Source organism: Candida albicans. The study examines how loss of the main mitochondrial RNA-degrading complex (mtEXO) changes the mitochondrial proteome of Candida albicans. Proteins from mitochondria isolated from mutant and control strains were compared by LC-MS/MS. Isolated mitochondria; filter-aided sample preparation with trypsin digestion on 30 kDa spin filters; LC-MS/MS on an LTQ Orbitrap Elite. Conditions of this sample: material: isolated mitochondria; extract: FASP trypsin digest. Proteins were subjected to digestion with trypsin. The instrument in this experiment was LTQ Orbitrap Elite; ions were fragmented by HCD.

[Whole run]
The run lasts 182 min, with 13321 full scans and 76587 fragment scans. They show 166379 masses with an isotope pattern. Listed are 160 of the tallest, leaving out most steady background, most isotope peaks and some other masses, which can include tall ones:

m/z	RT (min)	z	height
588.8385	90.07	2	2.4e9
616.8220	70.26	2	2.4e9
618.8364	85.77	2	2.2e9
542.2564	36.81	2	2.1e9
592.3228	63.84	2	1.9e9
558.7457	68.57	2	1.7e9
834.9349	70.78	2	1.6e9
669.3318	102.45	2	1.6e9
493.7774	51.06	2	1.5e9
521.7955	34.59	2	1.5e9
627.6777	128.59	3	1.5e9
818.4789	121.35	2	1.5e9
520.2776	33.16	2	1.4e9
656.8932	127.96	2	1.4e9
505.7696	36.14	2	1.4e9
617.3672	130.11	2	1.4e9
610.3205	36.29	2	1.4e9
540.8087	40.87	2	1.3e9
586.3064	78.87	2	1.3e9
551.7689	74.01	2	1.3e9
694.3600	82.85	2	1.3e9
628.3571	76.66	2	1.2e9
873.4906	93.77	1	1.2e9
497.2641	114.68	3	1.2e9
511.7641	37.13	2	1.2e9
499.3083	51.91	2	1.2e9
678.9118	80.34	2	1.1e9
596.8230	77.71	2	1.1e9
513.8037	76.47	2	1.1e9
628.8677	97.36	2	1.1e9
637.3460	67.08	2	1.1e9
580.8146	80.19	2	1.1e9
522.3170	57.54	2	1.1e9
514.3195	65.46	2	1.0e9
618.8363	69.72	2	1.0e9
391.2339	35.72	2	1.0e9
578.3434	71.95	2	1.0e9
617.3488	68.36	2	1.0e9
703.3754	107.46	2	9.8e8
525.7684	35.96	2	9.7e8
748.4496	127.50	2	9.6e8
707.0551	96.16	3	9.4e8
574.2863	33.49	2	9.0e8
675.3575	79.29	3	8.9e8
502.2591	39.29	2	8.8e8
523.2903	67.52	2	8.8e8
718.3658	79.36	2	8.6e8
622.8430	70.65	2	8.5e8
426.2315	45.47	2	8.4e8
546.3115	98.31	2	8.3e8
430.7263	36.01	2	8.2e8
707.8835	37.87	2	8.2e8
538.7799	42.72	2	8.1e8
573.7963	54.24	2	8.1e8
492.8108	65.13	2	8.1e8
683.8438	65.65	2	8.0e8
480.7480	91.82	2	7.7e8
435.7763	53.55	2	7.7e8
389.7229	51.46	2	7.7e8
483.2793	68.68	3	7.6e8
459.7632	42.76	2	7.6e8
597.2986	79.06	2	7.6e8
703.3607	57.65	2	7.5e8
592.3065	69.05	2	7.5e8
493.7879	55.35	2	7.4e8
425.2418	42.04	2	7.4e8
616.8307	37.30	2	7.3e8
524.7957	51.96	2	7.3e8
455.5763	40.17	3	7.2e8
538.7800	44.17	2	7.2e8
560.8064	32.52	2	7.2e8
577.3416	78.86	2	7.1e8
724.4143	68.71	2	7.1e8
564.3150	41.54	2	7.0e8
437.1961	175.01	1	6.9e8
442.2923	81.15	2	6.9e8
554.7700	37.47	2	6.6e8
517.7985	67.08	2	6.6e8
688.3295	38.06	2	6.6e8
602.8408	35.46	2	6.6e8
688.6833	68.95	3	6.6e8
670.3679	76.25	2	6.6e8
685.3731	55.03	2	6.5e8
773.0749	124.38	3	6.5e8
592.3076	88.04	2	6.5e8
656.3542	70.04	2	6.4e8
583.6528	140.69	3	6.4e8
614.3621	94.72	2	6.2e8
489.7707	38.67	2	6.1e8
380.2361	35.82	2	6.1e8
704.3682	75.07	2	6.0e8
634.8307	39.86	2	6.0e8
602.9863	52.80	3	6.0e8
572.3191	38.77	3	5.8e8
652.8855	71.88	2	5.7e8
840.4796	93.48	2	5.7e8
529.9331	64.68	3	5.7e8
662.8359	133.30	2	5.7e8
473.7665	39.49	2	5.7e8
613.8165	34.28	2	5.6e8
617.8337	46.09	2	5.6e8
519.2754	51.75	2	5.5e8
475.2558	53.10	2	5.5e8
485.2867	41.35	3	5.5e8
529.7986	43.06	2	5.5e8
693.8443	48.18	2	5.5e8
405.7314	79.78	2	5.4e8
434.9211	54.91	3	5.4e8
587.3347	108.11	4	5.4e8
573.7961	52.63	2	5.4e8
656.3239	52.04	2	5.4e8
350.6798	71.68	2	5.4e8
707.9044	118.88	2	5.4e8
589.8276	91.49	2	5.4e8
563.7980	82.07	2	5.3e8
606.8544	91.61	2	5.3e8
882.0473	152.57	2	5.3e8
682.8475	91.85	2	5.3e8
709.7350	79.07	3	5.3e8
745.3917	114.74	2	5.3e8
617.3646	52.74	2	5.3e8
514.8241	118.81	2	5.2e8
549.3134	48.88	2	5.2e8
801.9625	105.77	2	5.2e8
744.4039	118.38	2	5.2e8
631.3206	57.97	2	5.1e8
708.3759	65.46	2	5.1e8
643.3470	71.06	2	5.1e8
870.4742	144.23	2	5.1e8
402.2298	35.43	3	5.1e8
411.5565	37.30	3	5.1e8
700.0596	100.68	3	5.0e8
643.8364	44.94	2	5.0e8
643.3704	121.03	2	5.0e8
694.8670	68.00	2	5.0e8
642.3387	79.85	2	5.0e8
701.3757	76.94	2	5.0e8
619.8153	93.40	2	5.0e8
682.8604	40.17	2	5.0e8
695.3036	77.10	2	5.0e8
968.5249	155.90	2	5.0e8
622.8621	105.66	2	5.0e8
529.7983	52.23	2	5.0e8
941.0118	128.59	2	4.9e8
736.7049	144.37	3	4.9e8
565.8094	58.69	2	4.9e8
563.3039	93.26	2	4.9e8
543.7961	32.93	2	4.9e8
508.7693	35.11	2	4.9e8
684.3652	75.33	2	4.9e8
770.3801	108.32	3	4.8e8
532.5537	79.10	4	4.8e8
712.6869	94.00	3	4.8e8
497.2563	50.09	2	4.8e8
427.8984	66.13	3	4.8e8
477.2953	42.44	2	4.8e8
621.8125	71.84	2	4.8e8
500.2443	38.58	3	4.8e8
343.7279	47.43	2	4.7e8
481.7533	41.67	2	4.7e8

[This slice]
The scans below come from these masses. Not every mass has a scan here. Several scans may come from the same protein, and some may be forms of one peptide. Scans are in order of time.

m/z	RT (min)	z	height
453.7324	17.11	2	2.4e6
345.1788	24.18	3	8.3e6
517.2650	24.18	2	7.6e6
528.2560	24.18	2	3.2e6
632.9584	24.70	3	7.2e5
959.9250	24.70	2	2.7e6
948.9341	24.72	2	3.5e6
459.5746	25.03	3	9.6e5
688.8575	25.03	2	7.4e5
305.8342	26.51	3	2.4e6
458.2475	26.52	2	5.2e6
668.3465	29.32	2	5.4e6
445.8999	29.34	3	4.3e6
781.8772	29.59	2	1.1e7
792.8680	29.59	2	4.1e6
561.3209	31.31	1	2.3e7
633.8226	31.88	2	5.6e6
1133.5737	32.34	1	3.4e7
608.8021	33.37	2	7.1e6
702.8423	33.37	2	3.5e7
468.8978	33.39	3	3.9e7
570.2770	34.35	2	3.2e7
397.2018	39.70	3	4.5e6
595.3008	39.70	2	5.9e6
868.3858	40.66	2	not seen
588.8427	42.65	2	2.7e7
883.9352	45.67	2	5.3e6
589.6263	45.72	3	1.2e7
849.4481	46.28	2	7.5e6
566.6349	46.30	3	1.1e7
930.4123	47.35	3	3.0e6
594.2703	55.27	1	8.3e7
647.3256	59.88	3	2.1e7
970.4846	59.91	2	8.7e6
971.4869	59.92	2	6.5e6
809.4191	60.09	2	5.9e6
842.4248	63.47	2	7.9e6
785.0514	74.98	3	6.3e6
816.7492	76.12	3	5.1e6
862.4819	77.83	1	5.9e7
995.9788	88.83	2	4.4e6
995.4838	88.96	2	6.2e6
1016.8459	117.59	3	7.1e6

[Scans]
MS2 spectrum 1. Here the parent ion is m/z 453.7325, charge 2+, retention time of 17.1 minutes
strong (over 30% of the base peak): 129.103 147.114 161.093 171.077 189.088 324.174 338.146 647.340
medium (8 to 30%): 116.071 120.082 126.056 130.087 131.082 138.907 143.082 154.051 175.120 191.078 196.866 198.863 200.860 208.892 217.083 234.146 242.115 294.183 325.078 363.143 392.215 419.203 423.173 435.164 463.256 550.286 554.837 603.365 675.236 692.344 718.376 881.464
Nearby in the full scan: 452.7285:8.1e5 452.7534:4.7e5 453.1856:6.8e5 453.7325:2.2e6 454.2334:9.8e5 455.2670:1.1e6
Peptide: TSAPSASASK [very strong]
Marked peaks: {"129.10": "y1-H2O", "130.09": "y1-NH3", "147.11": "y1", "161.09": "a2", "171.08": "b2-H2O", "189.09": "b2", "234.15": "y2", "242.12": "b3-H2O", "324.17": "y7++", "392.22": "y4", "463.26": "y5", "550.29": "y6", "647.34": "y7", "718.38": "y8"}

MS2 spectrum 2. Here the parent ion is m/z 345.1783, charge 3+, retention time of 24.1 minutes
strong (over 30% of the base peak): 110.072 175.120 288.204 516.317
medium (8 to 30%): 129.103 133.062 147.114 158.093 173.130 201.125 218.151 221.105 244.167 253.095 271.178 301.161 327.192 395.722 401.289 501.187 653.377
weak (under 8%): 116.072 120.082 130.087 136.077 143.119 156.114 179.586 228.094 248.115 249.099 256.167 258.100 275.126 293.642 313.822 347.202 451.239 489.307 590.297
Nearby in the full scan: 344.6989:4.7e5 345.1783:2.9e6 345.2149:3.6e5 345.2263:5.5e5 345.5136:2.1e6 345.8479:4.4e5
Peptide: DQHHDILR [very strong]
Marked peaks: {"110.07": "imm. H", "158.09": "y1-NH3", "175.12": "y1", "253.10": "int. HD", "271.18": "y2-NH3", "275.13": "int. HH", "288.20": "y2", "327.19": "y5++", "395.72": "y6++", "401.29": "y3", "451.24": "y7-NH3++", "501.19": "b4-NH3", "516.32": "y4", "653.38": "y5"}

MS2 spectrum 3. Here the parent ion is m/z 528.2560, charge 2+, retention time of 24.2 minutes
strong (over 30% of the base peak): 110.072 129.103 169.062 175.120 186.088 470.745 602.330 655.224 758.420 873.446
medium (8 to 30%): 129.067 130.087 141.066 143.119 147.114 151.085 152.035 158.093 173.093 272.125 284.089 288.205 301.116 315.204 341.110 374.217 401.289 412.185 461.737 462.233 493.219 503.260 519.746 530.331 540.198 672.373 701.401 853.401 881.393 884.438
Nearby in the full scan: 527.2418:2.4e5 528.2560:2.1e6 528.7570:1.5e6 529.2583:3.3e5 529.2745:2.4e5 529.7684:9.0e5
Against scan 2, the neutral mass is about 21.98 Da heavier. The peaks in common include scan 2's y1, y2 and y3.
Peptide: DQHHDILR and a sodium ion in place of a proton (+21.982 Da), position not fixed by the fragments [strong]
Marked peaks: {"110.07": "imm. H", "158.09": "y1-NH3", "175.12": "y1", "288.21": "y2", "401.29": "y3", "519.75": "parent-NH3++", "540.20": "b4", "655.22": "b5", "853.40": "a7", "881.39": "b7"}

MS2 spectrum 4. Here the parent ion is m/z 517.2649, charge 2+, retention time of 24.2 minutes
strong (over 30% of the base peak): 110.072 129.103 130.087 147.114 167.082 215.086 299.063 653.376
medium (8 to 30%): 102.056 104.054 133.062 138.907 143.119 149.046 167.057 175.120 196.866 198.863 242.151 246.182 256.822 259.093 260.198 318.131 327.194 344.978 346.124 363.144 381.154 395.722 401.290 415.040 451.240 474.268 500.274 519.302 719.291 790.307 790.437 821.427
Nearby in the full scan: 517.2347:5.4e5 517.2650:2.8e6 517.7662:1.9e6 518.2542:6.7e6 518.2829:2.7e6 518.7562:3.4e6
Same neutral mass as scan 2, in a different charge state and at about the same time. Recurring here: that scan's y1, y3, y5, y5++ and y6++.
Peptide: DQHHDILR [strong]
Marked peaks: {"110.07": "imm. H", "175.12": "y1", "327.19": "y5++", "363.14": "b3-H2O", "381.15": "b3", "395.72": "y6++", "401.29": "y3", "451.24": "y7-NH3++", "653.38": "y5", "790.44": "y6"}

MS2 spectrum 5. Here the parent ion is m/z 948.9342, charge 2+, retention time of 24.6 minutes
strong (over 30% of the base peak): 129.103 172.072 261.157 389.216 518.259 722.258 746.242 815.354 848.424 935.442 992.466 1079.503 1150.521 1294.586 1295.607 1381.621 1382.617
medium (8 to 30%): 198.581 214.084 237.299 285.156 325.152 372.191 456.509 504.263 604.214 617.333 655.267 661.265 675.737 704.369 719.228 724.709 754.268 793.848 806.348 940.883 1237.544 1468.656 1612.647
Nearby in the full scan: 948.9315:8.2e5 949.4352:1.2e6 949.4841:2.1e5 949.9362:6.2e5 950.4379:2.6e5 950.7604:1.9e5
Peptide: GNIGSSSGSASGSGSSVEQGGK [very strong]
Marked peaks: {"129.10": "y1-H2O", "172.07": "b2", "261.16": "y3", "285.16": "b3", "325.15": "b4-NH3", "372.19": "y4-NH3", "389.22": "y4", "518.26": "y5", "617.33": "y6", "704.37": "y7", "848.42": "y9", "935.44": "y10", "992.47": "y11", "1079.50": "y12", "1150.52": "y13", "1294.59": "y15", "1381.62": "y16", "1382.62": "y16 iso1", "1468.66": "y17"}

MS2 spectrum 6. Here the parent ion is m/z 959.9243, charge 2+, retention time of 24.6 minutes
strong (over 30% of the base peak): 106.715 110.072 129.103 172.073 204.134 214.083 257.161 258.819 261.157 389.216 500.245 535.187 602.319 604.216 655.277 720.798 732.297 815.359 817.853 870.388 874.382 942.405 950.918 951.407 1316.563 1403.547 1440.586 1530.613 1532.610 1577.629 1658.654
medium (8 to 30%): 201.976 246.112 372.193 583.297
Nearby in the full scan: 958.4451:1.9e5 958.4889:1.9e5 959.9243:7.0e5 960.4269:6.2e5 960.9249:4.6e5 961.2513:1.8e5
Peptide: GNIGSSSGSASGSGSSVEQGGK plus a sodium ion in place of a proton (+21.982 Da), site not determined [weak]
Marked peaks: {"129.10": "y1-H2O", "172.07": "b2", "204.13": "y2", "257.16": "a3", "261.16": "y3", "372.19": "y4-NH3", "389.22": "y4", "817.85": "y19++", "870.39": "y9", "874.38": "y20++", "950.92": "parent-H2O++", "951.41": "parent-NH3++", "1316.56": "y15", "1530.61": "b18", "1658.65": "b19"}

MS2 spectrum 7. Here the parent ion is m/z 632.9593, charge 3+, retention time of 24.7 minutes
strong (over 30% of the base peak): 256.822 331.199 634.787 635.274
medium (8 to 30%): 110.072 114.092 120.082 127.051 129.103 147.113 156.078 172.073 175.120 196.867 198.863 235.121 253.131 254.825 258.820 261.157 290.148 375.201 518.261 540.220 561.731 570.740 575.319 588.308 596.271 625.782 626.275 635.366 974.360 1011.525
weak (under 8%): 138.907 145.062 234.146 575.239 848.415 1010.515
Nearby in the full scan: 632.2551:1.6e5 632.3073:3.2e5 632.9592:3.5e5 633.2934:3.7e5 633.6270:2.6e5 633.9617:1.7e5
Same neutral mass as scan 5, in a different charge state and at about the same time. Recurring here: that scan's b2, y3, y5 and y9.
Peptide: GNIGSSSGSASGSGSSVEQGGK [weak]
Marked peaks: {"129.10": "y1-H2O", "147.11": "y1", "172.07": "b2", "261.16": "y3", "518.26": "y5", "848.42": "y9"}

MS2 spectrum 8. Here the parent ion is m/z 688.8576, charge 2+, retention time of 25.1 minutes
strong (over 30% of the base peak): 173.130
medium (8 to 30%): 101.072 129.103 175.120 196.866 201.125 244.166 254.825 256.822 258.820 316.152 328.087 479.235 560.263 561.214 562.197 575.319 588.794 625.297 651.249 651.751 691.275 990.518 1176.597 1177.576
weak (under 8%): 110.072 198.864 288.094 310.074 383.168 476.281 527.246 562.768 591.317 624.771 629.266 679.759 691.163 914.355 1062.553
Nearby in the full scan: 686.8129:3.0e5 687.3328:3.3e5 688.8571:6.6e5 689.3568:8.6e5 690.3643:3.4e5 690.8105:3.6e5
Peptide: TVDAGTIQDSNKK [strong]
Marked peaks: {"101.07": "imm. Q", "129.10": "y1-H2O", "173.13": "a2", "201.13": "b2", "316.15": "b3", "476.28": "y4", "527.25": "b6-H2O", "588.79": "y11++", "591.32": "y5", "990.52": "y9", "1176.60": "y11"}

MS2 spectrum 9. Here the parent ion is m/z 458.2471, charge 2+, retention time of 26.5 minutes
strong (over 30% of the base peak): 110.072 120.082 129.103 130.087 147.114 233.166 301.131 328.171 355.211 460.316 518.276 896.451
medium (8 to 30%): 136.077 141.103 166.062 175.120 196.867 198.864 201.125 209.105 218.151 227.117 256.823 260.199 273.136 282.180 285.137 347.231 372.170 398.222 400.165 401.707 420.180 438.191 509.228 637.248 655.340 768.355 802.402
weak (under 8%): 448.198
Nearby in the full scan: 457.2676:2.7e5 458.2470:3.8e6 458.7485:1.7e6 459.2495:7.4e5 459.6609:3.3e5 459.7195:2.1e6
Peptide: LFHYHAK [very strong]
Marked peaks: {"110.07": "imm. H", "120.08": "imm. F", "129.10": "y1-H2O", "130.09": "y1-NH3", "136.08": "imm. Y", "147.11": "y1", "201.13": "y2-NH3", "209.11": "int. HA", "218.15": "y2", "233.17": "a2", "273.14": "int. HY-CO", "285.14": "int. FH", "301.13": "int. HY", "328.17": "y5++", "355.21": "y3", "372.17": "int. YHA", "398.22": "b3", "401.71": "y6++", "438.19": "int. HYH", "448.20": "int. FHY", "509.23": "int. HYHA", "518.28": "y4", "655.34": "y5", "802.40": "y6"}

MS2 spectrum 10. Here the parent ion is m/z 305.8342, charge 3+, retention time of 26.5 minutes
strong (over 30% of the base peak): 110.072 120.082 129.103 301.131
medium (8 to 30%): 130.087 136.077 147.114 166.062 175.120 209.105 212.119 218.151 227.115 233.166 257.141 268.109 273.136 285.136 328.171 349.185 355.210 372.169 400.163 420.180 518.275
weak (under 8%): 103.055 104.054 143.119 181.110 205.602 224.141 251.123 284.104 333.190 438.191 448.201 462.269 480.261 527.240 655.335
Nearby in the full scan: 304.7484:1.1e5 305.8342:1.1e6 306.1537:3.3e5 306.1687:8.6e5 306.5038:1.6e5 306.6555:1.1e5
The same neutral mass as scan 9, at another charge and at about the same time. Recurring here: scan 9's y1, y2, y3, y4, y5 and y5++.
Peptide: LFHYHAK [very strong]
Marked peaks: {"110.07": "imm. H", "120.08": "imm. F", "129.10": "y1-H2O", "130.09": "y1-NH3", "136.08": "imm. Y", "147.11": "y1", "181.11": "int. HA-CO", "209.11": "int. HA", "218.15": "y2", "233.17": "a2", "257.14": "int. FH-CO", "273.14": "int. HY-CO", "285.14": "int. FH", "301.13": "int. HY", "328.17": "y5++", "355.21": "y3", "372.17": "int. YHA", "438.19": "int. HYH", "448.20": "int. FHY", "518.28": "y4", "655.34": "y5"}

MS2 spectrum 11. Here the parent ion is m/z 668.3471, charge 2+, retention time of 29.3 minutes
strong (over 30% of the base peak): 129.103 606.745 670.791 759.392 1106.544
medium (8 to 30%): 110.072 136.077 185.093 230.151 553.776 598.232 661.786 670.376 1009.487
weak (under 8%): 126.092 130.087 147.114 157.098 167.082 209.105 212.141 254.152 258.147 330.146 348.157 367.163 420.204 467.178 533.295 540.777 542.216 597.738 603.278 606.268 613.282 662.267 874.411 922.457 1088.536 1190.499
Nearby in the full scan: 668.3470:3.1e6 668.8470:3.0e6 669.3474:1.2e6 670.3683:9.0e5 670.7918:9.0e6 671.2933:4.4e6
Peptide: TKPSYPEGTVEK [very strong]
Marked peaks: {"129.10": "y1-H2O", "130.09": "y1-NH3", "136.08": "imm. Y", "147.11": "y1", "212.14": "b2-H2O", "230.15": "b2", "258.15": "y2-H2O", "330.15": "int. PSY-H2O", "348.16": "int. PSY", "533.30": "y5", "553.78": "y10++", "613.28": "int. PEGTVE", "759.39": "y7", "922.46": "y8", "1009.49": "y9", "1088.54": "y10-H2O", "1106.54": "y10"}

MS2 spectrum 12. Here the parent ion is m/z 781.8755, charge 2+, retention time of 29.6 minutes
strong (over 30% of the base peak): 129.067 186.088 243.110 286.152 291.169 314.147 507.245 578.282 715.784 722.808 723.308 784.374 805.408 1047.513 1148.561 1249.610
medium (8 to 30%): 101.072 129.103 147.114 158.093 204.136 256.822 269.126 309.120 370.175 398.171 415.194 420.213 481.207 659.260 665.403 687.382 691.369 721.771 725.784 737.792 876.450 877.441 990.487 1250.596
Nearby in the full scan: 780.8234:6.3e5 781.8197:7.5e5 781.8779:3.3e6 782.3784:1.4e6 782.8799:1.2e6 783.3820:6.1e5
Peptide: GANATTGNANLASESGK [very strong]
Marked peaks: {"101.07": "a2", "129.07": "b2", "129.10": "y1-H2O", "147.11": "y1", "158.09": "int. AN-CO", "186.09": "int. AN", "204.14": "y2", "243.11": "b3", "286.15": "a4", "291.17": "y3", "314.15": "b4", "398.17": "b5-NH3", "415.19": "b5", "420.21": "y4", "507.25": "y5", "578.28": "y6", "691.37": "y7", "805.41": "y8", "876.45": "y9", "990.49": "y10", "1047.51": "y11", "1148.56": "y12", "1249.61": "y13"}

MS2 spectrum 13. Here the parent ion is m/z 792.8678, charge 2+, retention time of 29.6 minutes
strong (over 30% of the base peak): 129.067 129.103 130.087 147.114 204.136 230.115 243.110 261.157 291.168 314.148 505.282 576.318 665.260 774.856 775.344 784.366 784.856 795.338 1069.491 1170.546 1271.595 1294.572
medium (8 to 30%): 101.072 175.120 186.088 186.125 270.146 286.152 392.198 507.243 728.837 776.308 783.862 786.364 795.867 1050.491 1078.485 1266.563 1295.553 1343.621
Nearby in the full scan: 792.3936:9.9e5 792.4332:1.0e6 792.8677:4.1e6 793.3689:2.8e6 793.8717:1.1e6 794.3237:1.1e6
Peptide: unidentified

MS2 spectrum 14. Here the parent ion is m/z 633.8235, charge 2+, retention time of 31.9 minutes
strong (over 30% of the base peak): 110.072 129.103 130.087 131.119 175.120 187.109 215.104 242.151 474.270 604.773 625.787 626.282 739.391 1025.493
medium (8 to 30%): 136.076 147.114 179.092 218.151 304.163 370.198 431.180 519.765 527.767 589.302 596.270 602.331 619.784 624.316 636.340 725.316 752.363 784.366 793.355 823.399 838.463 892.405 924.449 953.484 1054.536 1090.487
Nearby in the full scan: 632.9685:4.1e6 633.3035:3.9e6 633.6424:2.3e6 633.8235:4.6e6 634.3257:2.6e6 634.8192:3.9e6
Peptide: LQTTAYDAGQAK [very strong]
Marked peaks: {"129.10": "y1-H2O", "130.09": "y1-NH3", "136.08": "imm. Y", "147.11": "y1", "218.15": "y2", "242.15": "b2", "474.27": "y5", "589.30": "y6", "752.36": "y7", "823.40": "y8", "924.45": "y9", "1025.49": "y10"}
Probably co-isolated: DVTDVHQEAVR, charge 2, m/z 634.82; its peaks: y1 175.12, b2 215.10, b4 431.18, y5 602.33, y6 739.39, y7 838.46, y8 953.48, y9 1054.54

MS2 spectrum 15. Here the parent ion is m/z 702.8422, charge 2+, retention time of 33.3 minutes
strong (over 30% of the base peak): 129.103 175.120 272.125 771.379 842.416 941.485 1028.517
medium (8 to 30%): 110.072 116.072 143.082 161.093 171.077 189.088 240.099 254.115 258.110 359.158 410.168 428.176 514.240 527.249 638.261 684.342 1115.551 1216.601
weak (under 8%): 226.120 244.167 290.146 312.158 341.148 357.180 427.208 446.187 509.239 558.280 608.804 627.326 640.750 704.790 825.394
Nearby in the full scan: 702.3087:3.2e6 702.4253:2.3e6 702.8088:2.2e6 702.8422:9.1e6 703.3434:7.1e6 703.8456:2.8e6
Peptide: STTSSVASGLSHDR [very strong]
Marked peaks: {"110.07": "imm. H", "161.09": "a2", "171.08": "b2-H2O", "175.12": "y1", "189.09": "b2", "272.13": "b3-H2O", "290.15": "y2", "359.16": "b4-H2O", "427.21": "y3", "446.19": "b5-H2O", "514.24": "y4", "608.80": "y12++", "627.33": "y5", "684.34": "y6", "771.38": "y7", "825.39": "y8-NH3", "842.42": "y8", "941.49": "y9", "1028.52": "y10", "1216.60": "y12"}

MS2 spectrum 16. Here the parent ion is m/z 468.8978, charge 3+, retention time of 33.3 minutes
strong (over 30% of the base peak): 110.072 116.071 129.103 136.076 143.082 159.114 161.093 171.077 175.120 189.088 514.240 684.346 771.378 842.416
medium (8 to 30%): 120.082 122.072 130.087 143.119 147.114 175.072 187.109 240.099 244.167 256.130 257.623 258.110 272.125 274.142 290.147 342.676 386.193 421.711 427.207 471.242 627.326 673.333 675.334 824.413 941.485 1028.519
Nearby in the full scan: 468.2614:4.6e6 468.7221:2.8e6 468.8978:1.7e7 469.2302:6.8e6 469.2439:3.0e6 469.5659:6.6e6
The same neutral mass as scan 15, in a different charge state and at about the same time. Shared peaks include scan 15's y3, y4, y5, y6, y7, y8, y9 and y10.
Peptide: STTSSVASGLSHDR [very strong]
Marked peaks: {"110.07": "imm. H", "159.11": "int. SV-CO", "161.09": "a2", "171.08": "b2-H2O", "175.07": "int. SS", "175.12": "y1", "187.11": "int. SV", "189.09": "b2", "256.13": "int. SSV-H2O", "257.62": "y4++", "272.13": "b3-H2O", "274.14": "int. SSV", "290.15": "y2", "342.68": "y6++", "386.19": "y7++", "421.71": "y8++", "427.21": "y3", "471.24": "y9++", "514.24": "y4", "627.33": "y5", "684.35": "y6", "771.38": "y7", "824.41": "y8-H2O", "842.42": "y8", "941.49": "y9", "1028.52": "y10"}

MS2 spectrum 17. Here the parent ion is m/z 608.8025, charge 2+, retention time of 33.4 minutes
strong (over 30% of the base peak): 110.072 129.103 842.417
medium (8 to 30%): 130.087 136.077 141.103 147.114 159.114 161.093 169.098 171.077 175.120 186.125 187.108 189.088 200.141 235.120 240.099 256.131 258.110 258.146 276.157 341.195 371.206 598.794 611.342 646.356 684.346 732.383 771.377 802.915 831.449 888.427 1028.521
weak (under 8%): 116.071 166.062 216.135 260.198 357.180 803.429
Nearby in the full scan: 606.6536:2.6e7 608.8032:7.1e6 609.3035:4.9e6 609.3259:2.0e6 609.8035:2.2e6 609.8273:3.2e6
Against scan 15, this peptide measures about 188.08 Da lighter. The two peak together, so the shorter may have broken off the longer in the ion source. Shared peaks include scan 15's y1, y6, y7, y8 and y10.
Peptide: TSSVASGLSHDR [strong]
Marked peaks: {"110.07": "imm. H", "161.09": "a2", "171.08": "b2-H2O", "175.12": "y1", "189.09": "b2", "258.11": "b3-H2O", "258.15": "int. SVA", "357.18": "b4-H2O", "684.35": "y6", "771.38": "y7", "842.42": "y8", "1028.52": "y10"}

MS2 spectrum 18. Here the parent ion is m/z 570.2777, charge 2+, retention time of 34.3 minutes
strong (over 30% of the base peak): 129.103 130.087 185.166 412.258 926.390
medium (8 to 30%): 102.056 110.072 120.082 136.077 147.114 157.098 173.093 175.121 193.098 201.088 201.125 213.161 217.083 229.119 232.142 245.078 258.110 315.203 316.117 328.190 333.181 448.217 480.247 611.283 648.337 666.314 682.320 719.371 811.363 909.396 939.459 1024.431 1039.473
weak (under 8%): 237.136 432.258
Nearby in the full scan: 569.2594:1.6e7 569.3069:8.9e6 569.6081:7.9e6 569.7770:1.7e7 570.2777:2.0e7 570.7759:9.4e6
Peptide: VIDEAYSEGR as its M+1 isotope [very strong]
Marked peaks: {"102.06": "imm. E", "136.08": "imm. Y", "173.09": "int. EA-CO", "175.12": "y1", "185.17": "a2", "201.09": "int. EA", "201.13": "int. ID-CO", "213.16": "b2", "217.08": "int. SE", "229.12": "int. ID", "232.14": "y2", "245.08": "int. DE", "316.12": "int. DEA", "328.19": "b3", "448.22": "y4", "611.28": "y5", "682.32": "y6", "811.36": "y7", "926.39": "y8", "1039.47": "y9"}

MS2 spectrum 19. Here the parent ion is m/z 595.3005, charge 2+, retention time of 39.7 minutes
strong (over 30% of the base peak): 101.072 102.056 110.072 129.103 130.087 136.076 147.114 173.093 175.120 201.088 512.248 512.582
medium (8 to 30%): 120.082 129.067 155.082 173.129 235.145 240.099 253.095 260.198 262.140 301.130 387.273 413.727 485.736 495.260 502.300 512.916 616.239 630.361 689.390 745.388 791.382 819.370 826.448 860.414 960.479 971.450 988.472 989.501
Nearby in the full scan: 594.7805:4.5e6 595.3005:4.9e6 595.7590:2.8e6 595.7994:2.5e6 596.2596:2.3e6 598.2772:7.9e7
Peptide: AEYHDLSNLK [very strong]
Marked peaks: {"102.06": "imm. E", "110.07": "imm. H", "129.10": "y1-H2O", "130.09": "y1-NH3", "136.08": "imm. Y", "147.11": "y1", "173.09": "a2", "201.09": "b2", "253.10": "int. HD", "260.20": "y2", "301.13": "int. YH", "413.73": "y7++", "495.26": "y8++", "616.24": "b5", "689.39": "y6", "826.45": "y7", "989.50": "y8"}
Probably co-isolated: AEQDDGADVLR, charge 2, m/z 594.78; its peaks: y1 175.12, y3 387.27, y4 502.30, y6 630.36, y7 745.39, y8 860.41, y9 988.47

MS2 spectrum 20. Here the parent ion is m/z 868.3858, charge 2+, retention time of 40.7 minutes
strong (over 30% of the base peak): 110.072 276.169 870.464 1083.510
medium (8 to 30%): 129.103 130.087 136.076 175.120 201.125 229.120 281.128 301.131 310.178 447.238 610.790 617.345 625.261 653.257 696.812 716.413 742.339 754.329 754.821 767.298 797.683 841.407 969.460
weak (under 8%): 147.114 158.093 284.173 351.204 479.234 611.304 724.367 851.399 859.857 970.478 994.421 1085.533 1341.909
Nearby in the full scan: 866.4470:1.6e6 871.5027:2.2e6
Peptide: DIDDGHNQVSYTDTR [very strong]
Marked peaks: {"110.07": "imm. H", "136.08": "imm. Y", "158.09": "y1-NH3", "175.12": "y1", "201.13": "a2", "229.12": "b2", "276.17": "y2", "610.79": "y10++", "625.26": "a6", "653.26": "b6", "696.81": "y12++", "742.34": "y6", "754.33": "y13++", "767.30": "b7", "841.41": "y7", "969.46": "y8", "994.42": "b9", "1083.51": "y9"}

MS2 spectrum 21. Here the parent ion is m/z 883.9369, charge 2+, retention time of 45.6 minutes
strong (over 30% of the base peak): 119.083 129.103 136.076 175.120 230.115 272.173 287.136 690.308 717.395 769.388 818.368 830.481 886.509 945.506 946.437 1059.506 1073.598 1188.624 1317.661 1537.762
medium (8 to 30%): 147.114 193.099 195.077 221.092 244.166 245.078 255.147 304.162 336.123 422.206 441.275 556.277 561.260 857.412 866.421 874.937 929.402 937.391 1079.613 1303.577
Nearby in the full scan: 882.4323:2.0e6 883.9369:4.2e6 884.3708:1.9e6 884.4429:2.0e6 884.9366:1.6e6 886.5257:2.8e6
Peptide: TQGYEDKDISASTVPR [very strong]
Marked peaks: {"136.08": "imm. Y", "175.12": "y1", "193.10": "int. GY-CO", "221.09": "int. GY", "230.12": "b2", "245.08": "int. ED", "255.15": "y2-NH3", "272.17": "y2", "287.14": "b3", "690.31": "b13-NH3++", "717.40": "y7", "769.39": "y14++", "830.48": "y8", "874.94": "parent-H2O++", "937.39": "b8", "945.51": "y9", "1073.60": "y10", "1188.62": "y11", "1317.66": "y12", "1537.76": "y14"}

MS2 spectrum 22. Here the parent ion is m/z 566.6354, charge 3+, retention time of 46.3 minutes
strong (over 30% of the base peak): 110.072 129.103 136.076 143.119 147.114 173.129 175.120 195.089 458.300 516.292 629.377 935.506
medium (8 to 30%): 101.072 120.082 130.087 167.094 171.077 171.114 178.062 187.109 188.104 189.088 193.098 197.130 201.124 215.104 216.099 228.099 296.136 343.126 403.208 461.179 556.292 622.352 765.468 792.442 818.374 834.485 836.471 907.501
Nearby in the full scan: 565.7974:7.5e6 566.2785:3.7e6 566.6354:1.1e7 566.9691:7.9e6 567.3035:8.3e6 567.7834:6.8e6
Peptide: GLNTTGSTNSGLHPTLK [strong]
Marked peaks: {"110.07": "imm. H", "129.10": "y1-H2O", "130.09": "y1-NH3", "143.12": "a2", "147.11": "y1", "171.11": "b2", "458.30": "y4", "765.47": "y7", "834.49": "y8-H2O"}

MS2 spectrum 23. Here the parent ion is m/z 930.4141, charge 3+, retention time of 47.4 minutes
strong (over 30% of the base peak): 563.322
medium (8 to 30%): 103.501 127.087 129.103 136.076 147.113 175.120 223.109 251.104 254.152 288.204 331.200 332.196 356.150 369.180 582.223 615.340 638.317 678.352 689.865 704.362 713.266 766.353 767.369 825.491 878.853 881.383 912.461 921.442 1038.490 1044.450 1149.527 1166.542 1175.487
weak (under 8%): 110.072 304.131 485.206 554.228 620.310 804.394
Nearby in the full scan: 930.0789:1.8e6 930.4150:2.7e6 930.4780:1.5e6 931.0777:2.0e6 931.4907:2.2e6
Peptide: SYEPSHNQGYSDSAVQGNYSTANPSK as its M+1 isotope [strong]
Marked peaks: {"110.07": "imm. H", "129.10": "y1-H2O", "136.08": "imm. Y", "147.11": "y1", "223.11": "a2", "251.10": "b2", "331.20": "y3", "704.36": "y7", "1038.49": "y10", "1149.53": "y11-NH3", "1166.54": "y11"}

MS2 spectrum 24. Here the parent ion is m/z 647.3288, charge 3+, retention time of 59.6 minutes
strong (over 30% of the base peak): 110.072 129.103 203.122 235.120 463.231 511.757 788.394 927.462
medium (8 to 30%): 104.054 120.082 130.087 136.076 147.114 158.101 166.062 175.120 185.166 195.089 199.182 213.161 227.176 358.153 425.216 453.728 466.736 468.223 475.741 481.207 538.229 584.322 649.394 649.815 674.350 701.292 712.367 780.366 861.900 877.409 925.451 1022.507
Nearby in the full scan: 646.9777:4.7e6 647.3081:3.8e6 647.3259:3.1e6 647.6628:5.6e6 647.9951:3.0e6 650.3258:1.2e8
Peptide: SREPLEHTIPGDFANEK [strong]
Marked peaks: {"110.07": "imm. H", "120.08": "imm. F", "129.10": "y1-H2O", "130.09": "y1-NH3", "147.11": "y1", "425.22": "b7++", "466.74": "b8-H2O++", "475.74": "b8++", "712.37": "b6", "877.41": "y8"}

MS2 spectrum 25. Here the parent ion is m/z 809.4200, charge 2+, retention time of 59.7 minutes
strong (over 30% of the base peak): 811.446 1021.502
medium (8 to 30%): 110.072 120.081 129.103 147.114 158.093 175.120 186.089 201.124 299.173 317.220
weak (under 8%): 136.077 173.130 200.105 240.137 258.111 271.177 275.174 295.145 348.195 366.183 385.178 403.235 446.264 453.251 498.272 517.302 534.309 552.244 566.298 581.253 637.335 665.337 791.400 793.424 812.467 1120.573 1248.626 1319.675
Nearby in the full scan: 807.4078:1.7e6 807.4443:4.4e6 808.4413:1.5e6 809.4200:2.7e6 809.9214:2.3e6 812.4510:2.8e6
Peptide: NAIAGAVPTGEAYQAGK [very strong]
Marked peaks: {"129.10": "y1-H2O", "136.08": "imm. Y", "147.11": "y1", "158.09": "a2", "186.09": "b2", "200.11": "int. AGA", "258.11": "int. GEA", "271.18": "a3", "275.17": "y3", "299.17": "b3", "403.24": "y4", "498.27": "b6", "566.30": "y5", "637.34": "y6", "1021.50": "y10", "1120.57": "y11", "1248.63": "y13", "1319.68": "y14"}

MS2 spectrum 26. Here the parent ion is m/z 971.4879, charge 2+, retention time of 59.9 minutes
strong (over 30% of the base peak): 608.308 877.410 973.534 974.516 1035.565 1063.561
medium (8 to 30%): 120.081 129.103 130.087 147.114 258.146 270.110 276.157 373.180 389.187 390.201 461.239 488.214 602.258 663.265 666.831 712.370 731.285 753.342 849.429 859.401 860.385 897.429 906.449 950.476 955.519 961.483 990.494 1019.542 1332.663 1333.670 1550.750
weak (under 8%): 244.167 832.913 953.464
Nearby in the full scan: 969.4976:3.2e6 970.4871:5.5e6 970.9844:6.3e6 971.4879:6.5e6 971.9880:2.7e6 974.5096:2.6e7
Peptide: SREPLEHTIPGDFANEK as its M+2 isotope [very strong]
Marked peaks: {"120.08": "imm. F", "129.10": "y1-H2O", "130.09": "y1-NH3", "147.11": "y1", "258.15": "y2-H2O", "270.11": "int. PGD", "276.16": "y2", "390.20": "y3", "461.24": "y4", "488.21": "int. PGDFA", "602.26": "int. PGDFAN", "608.31": "y5", "666.83": "b12++", "712.37": "b6", "832.91": "b15++", "849.43": "b7", "859.40": "y8-H2O", "860.39": "y8-NH3", "877.41": "y8", "897.43": "b16++", "950.48": "b8", "961.48": "parent-H2O++", "990.49": "y9", "1035.57": "a9", "1063.56": "b9", "1332.66": "b12", "1333.67": "b12 iso1"}

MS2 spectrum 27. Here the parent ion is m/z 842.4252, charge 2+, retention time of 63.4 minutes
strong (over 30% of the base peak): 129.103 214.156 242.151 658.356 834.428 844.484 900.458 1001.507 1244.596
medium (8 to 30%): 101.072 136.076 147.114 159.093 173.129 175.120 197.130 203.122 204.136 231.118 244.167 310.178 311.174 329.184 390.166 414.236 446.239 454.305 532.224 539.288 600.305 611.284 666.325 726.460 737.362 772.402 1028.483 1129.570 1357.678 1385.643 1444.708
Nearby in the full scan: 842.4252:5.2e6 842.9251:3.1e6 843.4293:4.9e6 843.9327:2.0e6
Peptide: GLKDELYQAGYNQGK [very strong]
Marked peaks: {"101.07": "imm. Q", "129.10": "y1-H2O", "136.08": "imm. Y", "147.11": "y1", "204.14": "y2", "414.24": "b4", "446.24": "y4", "666.33": "y6", "737.36": "y7", "1001.51": "b9-NH3", "1028.48": "y9", "1385.64": "y12"}

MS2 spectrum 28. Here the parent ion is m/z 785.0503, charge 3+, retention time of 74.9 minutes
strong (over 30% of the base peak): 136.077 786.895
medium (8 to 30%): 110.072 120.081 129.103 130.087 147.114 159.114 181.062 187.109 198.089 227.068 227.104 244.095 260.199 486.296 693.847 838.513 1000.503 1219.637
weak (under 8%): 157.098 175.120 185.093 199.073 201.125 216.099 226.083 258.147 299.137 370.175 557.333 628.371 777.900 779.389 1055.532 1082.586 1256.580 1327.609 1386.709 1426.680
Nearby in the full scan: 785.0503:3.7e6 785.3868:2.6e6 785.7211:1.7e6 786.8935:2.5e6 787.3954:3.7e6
Peptide: QDPSNASTYAVHDEPIAAPELK [strong]
Marked peaks: {"110.07": "imm. H", "129.10": "y1-H2O", "130.09": "y1-NH3", "136.08": "imm. Y", "147.11": "y1", "157.10": "int. PS-CO", "185.09": "int. PS", "216.10": "a2", "226.08": "b2-H2O", "227.07": "b2-NH3", "227.10": "int. EP", "244.10": "b2", "260.20": "y2", "299.14": "int. PSN", "370.18": "int. PSNA", "486.30": "y4", "557.33": "y5", "628.37": "y6", "838.51": "y8", "1055.53": "y20++", "1082.59": "y10", "1219.64": "y11"}

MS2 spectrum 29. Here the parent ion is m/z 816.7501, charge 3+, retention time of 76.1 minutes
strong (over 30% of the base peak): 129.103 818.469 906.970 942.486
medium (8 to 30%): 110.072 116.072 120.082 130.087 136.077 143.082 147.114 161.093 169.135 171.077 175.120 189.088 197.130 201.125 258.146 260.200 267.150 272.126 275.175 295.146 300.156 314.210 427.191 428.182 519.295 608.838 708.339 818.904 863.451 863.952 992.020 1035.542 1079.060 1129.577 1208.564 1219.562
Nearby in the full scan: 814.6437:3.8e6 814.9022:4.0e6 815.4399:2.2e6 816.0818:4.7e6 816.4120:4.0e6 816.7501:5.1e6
Peptide: STTSSVASGLSHDREVIAESSIGR as its M+2 isotope [strong]
Marked peaks: {"110.07": "imm. H", "161.09": "a2", "171.08": "b2-H2O", "175.12": "y1", "189.09": "b2", "201.13": "int. LS", "258.15": "int. SVA", "272.13": "b3-H2O", "519.30": "y5", "608.84": "y11++", "863.45": "y16++", "863.95": "y16++ iso1", "906.97": "y17++", "942.49": "y18++", "992.02": "y19++", "1035.54": "y20++", "1079.06": "y21++", "1129.58": "y22++"}

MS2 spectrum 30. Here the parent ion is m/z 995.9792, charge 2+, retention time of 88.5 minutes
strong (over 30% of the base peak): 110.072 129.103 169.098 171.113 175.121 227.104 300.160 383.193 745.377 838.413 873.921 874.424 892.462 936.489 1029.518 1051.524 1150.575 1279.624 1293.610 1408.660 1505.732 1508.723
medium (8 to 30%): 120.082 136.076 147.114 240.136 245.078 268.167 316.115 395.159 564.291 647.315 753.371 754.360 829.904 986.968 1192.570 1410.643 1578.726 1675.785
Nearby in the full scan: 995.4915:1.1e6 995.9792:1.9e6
Peptide: VAEAN[+0.9840]PEEVDTSAIQNFR [weak]; alternatively VAEANPEEVDTSAIQNFR as its M+1 isotope [very weak]
The extra dalton could be deamidation or an isotope peak.
Marked peaks for the leading candidate: {"120.08": "imm. F", "171.11": "b2", "175.12": "y1", "300.16": "b3", "316.12": "int. EAN[+0.9840]", "564.29": "y4", "753.37": "y13++", "936.49": "y8", "986.97": "parent-H2O++", "1051.52": "y9", "1150.58": "y10", "1279.62": "y11", "1408.66": "y12", "1410.64": "b14-NH3", "1505.73": "y13"}

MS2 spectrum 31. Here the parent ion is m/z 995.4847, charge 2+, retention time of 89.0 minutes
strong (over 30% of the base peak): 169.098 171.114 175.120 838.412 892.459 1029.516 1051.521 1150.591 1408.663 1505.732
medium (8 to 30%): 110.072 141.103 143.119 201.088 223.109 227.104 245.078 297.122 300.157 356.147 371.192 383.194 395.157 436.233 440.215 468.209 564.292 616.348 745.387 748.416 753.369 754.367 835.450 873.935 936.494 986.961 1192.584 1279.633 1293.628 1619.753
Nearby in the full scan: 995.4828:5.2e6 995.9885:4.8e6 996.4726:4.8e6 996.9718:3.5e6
Peptide: VAEANPEEVDTSAIQNFR [very strong]
Marked peaks: {"143.12": "a2", "171.11": "b2", "175.12": "y1", "201.09": "int. AE", "227.10": "int. PE", "300.16": "b3", "356.15": "int. PEE", "371.19": "b4", "436.23": "y3", "468.21": "b5-NH3", "564.29": "y4", "748.42": "y6", "753.37": "y13++", "835.45": "y7", "936.49": "y8", "986.96": "parent-NH3++", "1051.52": "y9", "1150.59": "y10", "1279.63": "y11", "1505.73": "y13"}

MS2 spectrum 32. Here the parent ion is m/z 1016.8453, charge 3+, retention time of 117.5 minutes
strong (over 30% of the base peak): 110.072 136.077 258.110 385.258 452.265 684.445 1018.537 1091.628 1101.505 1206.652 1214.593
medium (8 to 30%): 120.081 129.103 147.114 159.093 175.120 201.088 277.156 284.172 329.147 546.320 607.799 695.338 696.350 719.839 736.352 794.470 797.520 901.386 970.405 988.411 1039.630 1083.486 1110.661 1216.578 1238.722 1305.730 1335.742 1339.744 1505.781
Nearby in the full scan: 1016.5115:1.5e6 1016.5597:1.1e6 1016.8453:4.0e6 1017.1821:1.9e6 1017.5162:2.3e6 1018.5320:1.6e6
Peptide: HGFTNQTDSLIQEAAEVDPSITQLPAHK as its M+1 isotope [strong]
Marked peaks: {"110.07": "imm. H", "120.08": "imm. F", "129.10": "y1-H2O", "147.11": "y1", "201.09": "int. EA", "258.11": "int. QE", "284.17": "y2", "329.15": "int. QEA", "452.27": "y4", "546.32": "y10++", "607.80": "b11++", "736.35": "b13++", "794.47": "y7", "901.39": "b8", "970.41": "b9-H2O", "988.41": "b9", "1083.49": "b10-H2O", "1091.63": "y10", "1101.51": "b10", "1206.65": "y11", "1214.59": "b11", "1305.73": "y12", "1505.78": "y14"}

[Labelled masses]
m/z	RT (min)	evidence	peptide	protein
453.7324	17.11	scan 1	TSAPSASASK	Uncharacterized protein (A0A1D8PF42)
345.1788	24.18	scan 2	DQHHDILR	Uncharacterized protein (A0A1D8PF42)
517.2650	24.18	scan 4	DQHHDILR	Uncharacterized protein (A0A1D8PF42)
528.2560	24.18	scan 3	DQHHDILR and a sodium ion in place of a proton (+21.982 Da), position not fixed by the fragments	Uncharacterized protein (A0A1D8PF42)
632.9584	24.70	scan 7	GNIGSSSGSASGSGSSVEQGGK (uncertain)	Uncharacterized protein (A0A1D8PF42), if the peptide is right
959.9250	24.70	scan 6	GNIGSSSGSASGSGSSVEQGGK plus a sodium ion in place of a proton (+21.982 Da), site not determined (only a guess)	Uncharacterized protein (A0A1D8PF42), if the peptide is right
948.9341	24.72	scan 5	GNIGSSSGSASGSGSSVEQGGK	Uncharacterized protein (A0A1D8PF42)
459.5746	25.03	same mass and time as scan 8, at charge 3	TVDAGTIQDSNKK	Uncharacterized protein (A0A1D8PF42)
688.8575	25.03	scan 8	TVDAGTIQDSNKK	Uncharacterized protein (A0A1D8PF42)
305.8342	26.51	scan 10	LFHYHAK	Uncharacterized protein (A0A1D8PF42)
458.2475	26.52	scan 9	LFHYHAK	Uncharacterized protein (A0A1D8PF42)
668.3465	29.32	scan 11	TKPSYPEGTVEK	Uncharacterized protein (A0A1D8PF42)
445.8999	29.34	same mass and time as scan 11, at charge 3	TKPSYPEGTVEK	Uncharacterized protein (A0A1D8PF42)
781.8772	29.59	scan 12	GANATTGNANLASESGK	Uncharacterized protein (A0A1D8PF42)
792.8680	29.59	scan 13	unassigned	-
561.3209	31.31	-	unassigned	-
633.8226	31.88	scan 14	LQTTAYDAGQAK	Uncharacterized protein (A0A1D8PF42)
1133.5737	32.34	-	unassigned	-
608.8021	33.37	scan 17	TSSVASGLSHDR	Uncharacterized protein (A0A1D8PF42)
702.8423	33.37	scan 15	STTSSVASGLSHDR	Uncharacterized protein (A0A1D8PF42)
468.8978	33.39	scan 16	STTSSVASGLSHDR	Uncharacterized protein (A0A1D8PF42)
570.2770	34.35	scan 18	VIDEAYSEGR as its M+1 isotope	Uncharacterized protein (A0A1D8PF42)
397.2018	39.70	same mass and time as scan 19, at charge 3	AEYHDLSNLK	Uncharacterized protein (A0A1D8PF42)
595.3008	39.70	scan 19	AEYHDLSNLK	Uncharacterized protein (A0A1D8PF42)
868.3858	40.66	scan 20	DIDDGHNQVSYTDTR	Uncharacterized protein (A0A1D8PF42)
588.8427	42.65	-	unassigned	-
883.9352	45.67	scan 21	TQGYEDKDISASTVPR	Uncharacterized protein (A0A1D8PF42)
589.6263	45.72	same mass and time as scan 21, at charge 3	TQGYEDKDISASTVPR	Uncharacterized protein (A0A1D8PF42)
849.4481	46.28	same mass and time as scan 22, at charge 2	GLNTTGSTNSGLHPTLK	Uncharacterized protein (A0A1D8PF42)
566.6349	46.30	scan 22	GLNTTGSTNSGLHPTLK	Uncharacterized protein (A0A1D8PF42)
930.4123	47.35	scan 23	SYEPSHNQGYSDSAVQGNYSTANPSK as its M+1 isotope	Uncharacterized protein (A0A1D8PF42)
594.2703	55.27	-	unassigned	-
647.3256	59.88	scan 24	SREPLEHTIPGDFANEK	Uncharacterized protein (A0A1D8PF42)
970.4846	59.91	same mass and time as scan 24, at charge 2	SREPLEHTIPGDFANEK	Uncharacterized protein (A0A1D8PF42)
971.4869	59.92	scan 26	SREPLEHTIPGDFANEK as its M+2 isotope	Uncharacterized protein (A0A1D8PF42)
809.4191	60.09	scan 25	NAIAGAVPTGEAYQAGK	Uncharacterized protein (A0A1D8PF42)
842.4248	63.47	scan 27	GLKDELYQAGYNQGK	Uncharacterized protein (A0A1D8PF42)
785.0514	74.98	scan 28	QDPSNASTYAVHDEPIAAPELK	Uncharacterized protein (A0A1D8PF42)
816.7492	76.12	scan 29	STTSSVASGLSHDREVIAESSIGR as its M+2 isotope	Uncharacterized protein (A0A1D8PF42)
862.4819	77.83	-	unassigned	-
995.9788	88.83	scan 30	VAEAN[+0.9840]PEEVDTSAIQNFR (uncertain)	Uncharacterized protein (A0A1D8PF42)
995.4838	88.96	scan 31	VAEANPEEVDTSAIQNFR	Uncharacterized protein (A0A1D8PF42)
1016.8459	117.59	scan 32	HGFTNQTDSLIQEAAEVDPSITQLPAHK as its M+1 isotope	Uncharacterized protein (A0A1D8PF42)

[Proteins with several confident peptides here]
- Scans 1, 2, 3, 4, 5, 8, 9, 10, 11, 12, 14, 15, 16, 17, 18, 19, 20, 21, 22, 23, 24, 25, 26, 27, 28, 29, 30, 31 and 32: 23 peptides of Uncharacterized protein (CAALFM_C111200WA, A0A1D8PF42). These scans cover residues 32-41, 46-55, 67-88, 92-99, 108-114, 168-191, 200-216, 295-316, 516-552, 640-654, 730-746, 798-814, 839-854, 1329-1356, 1369-1386, 1470-1482, 1714-1742 and 1786-1811 of its 2551 residues. Scans 6 and 7 may belong here too.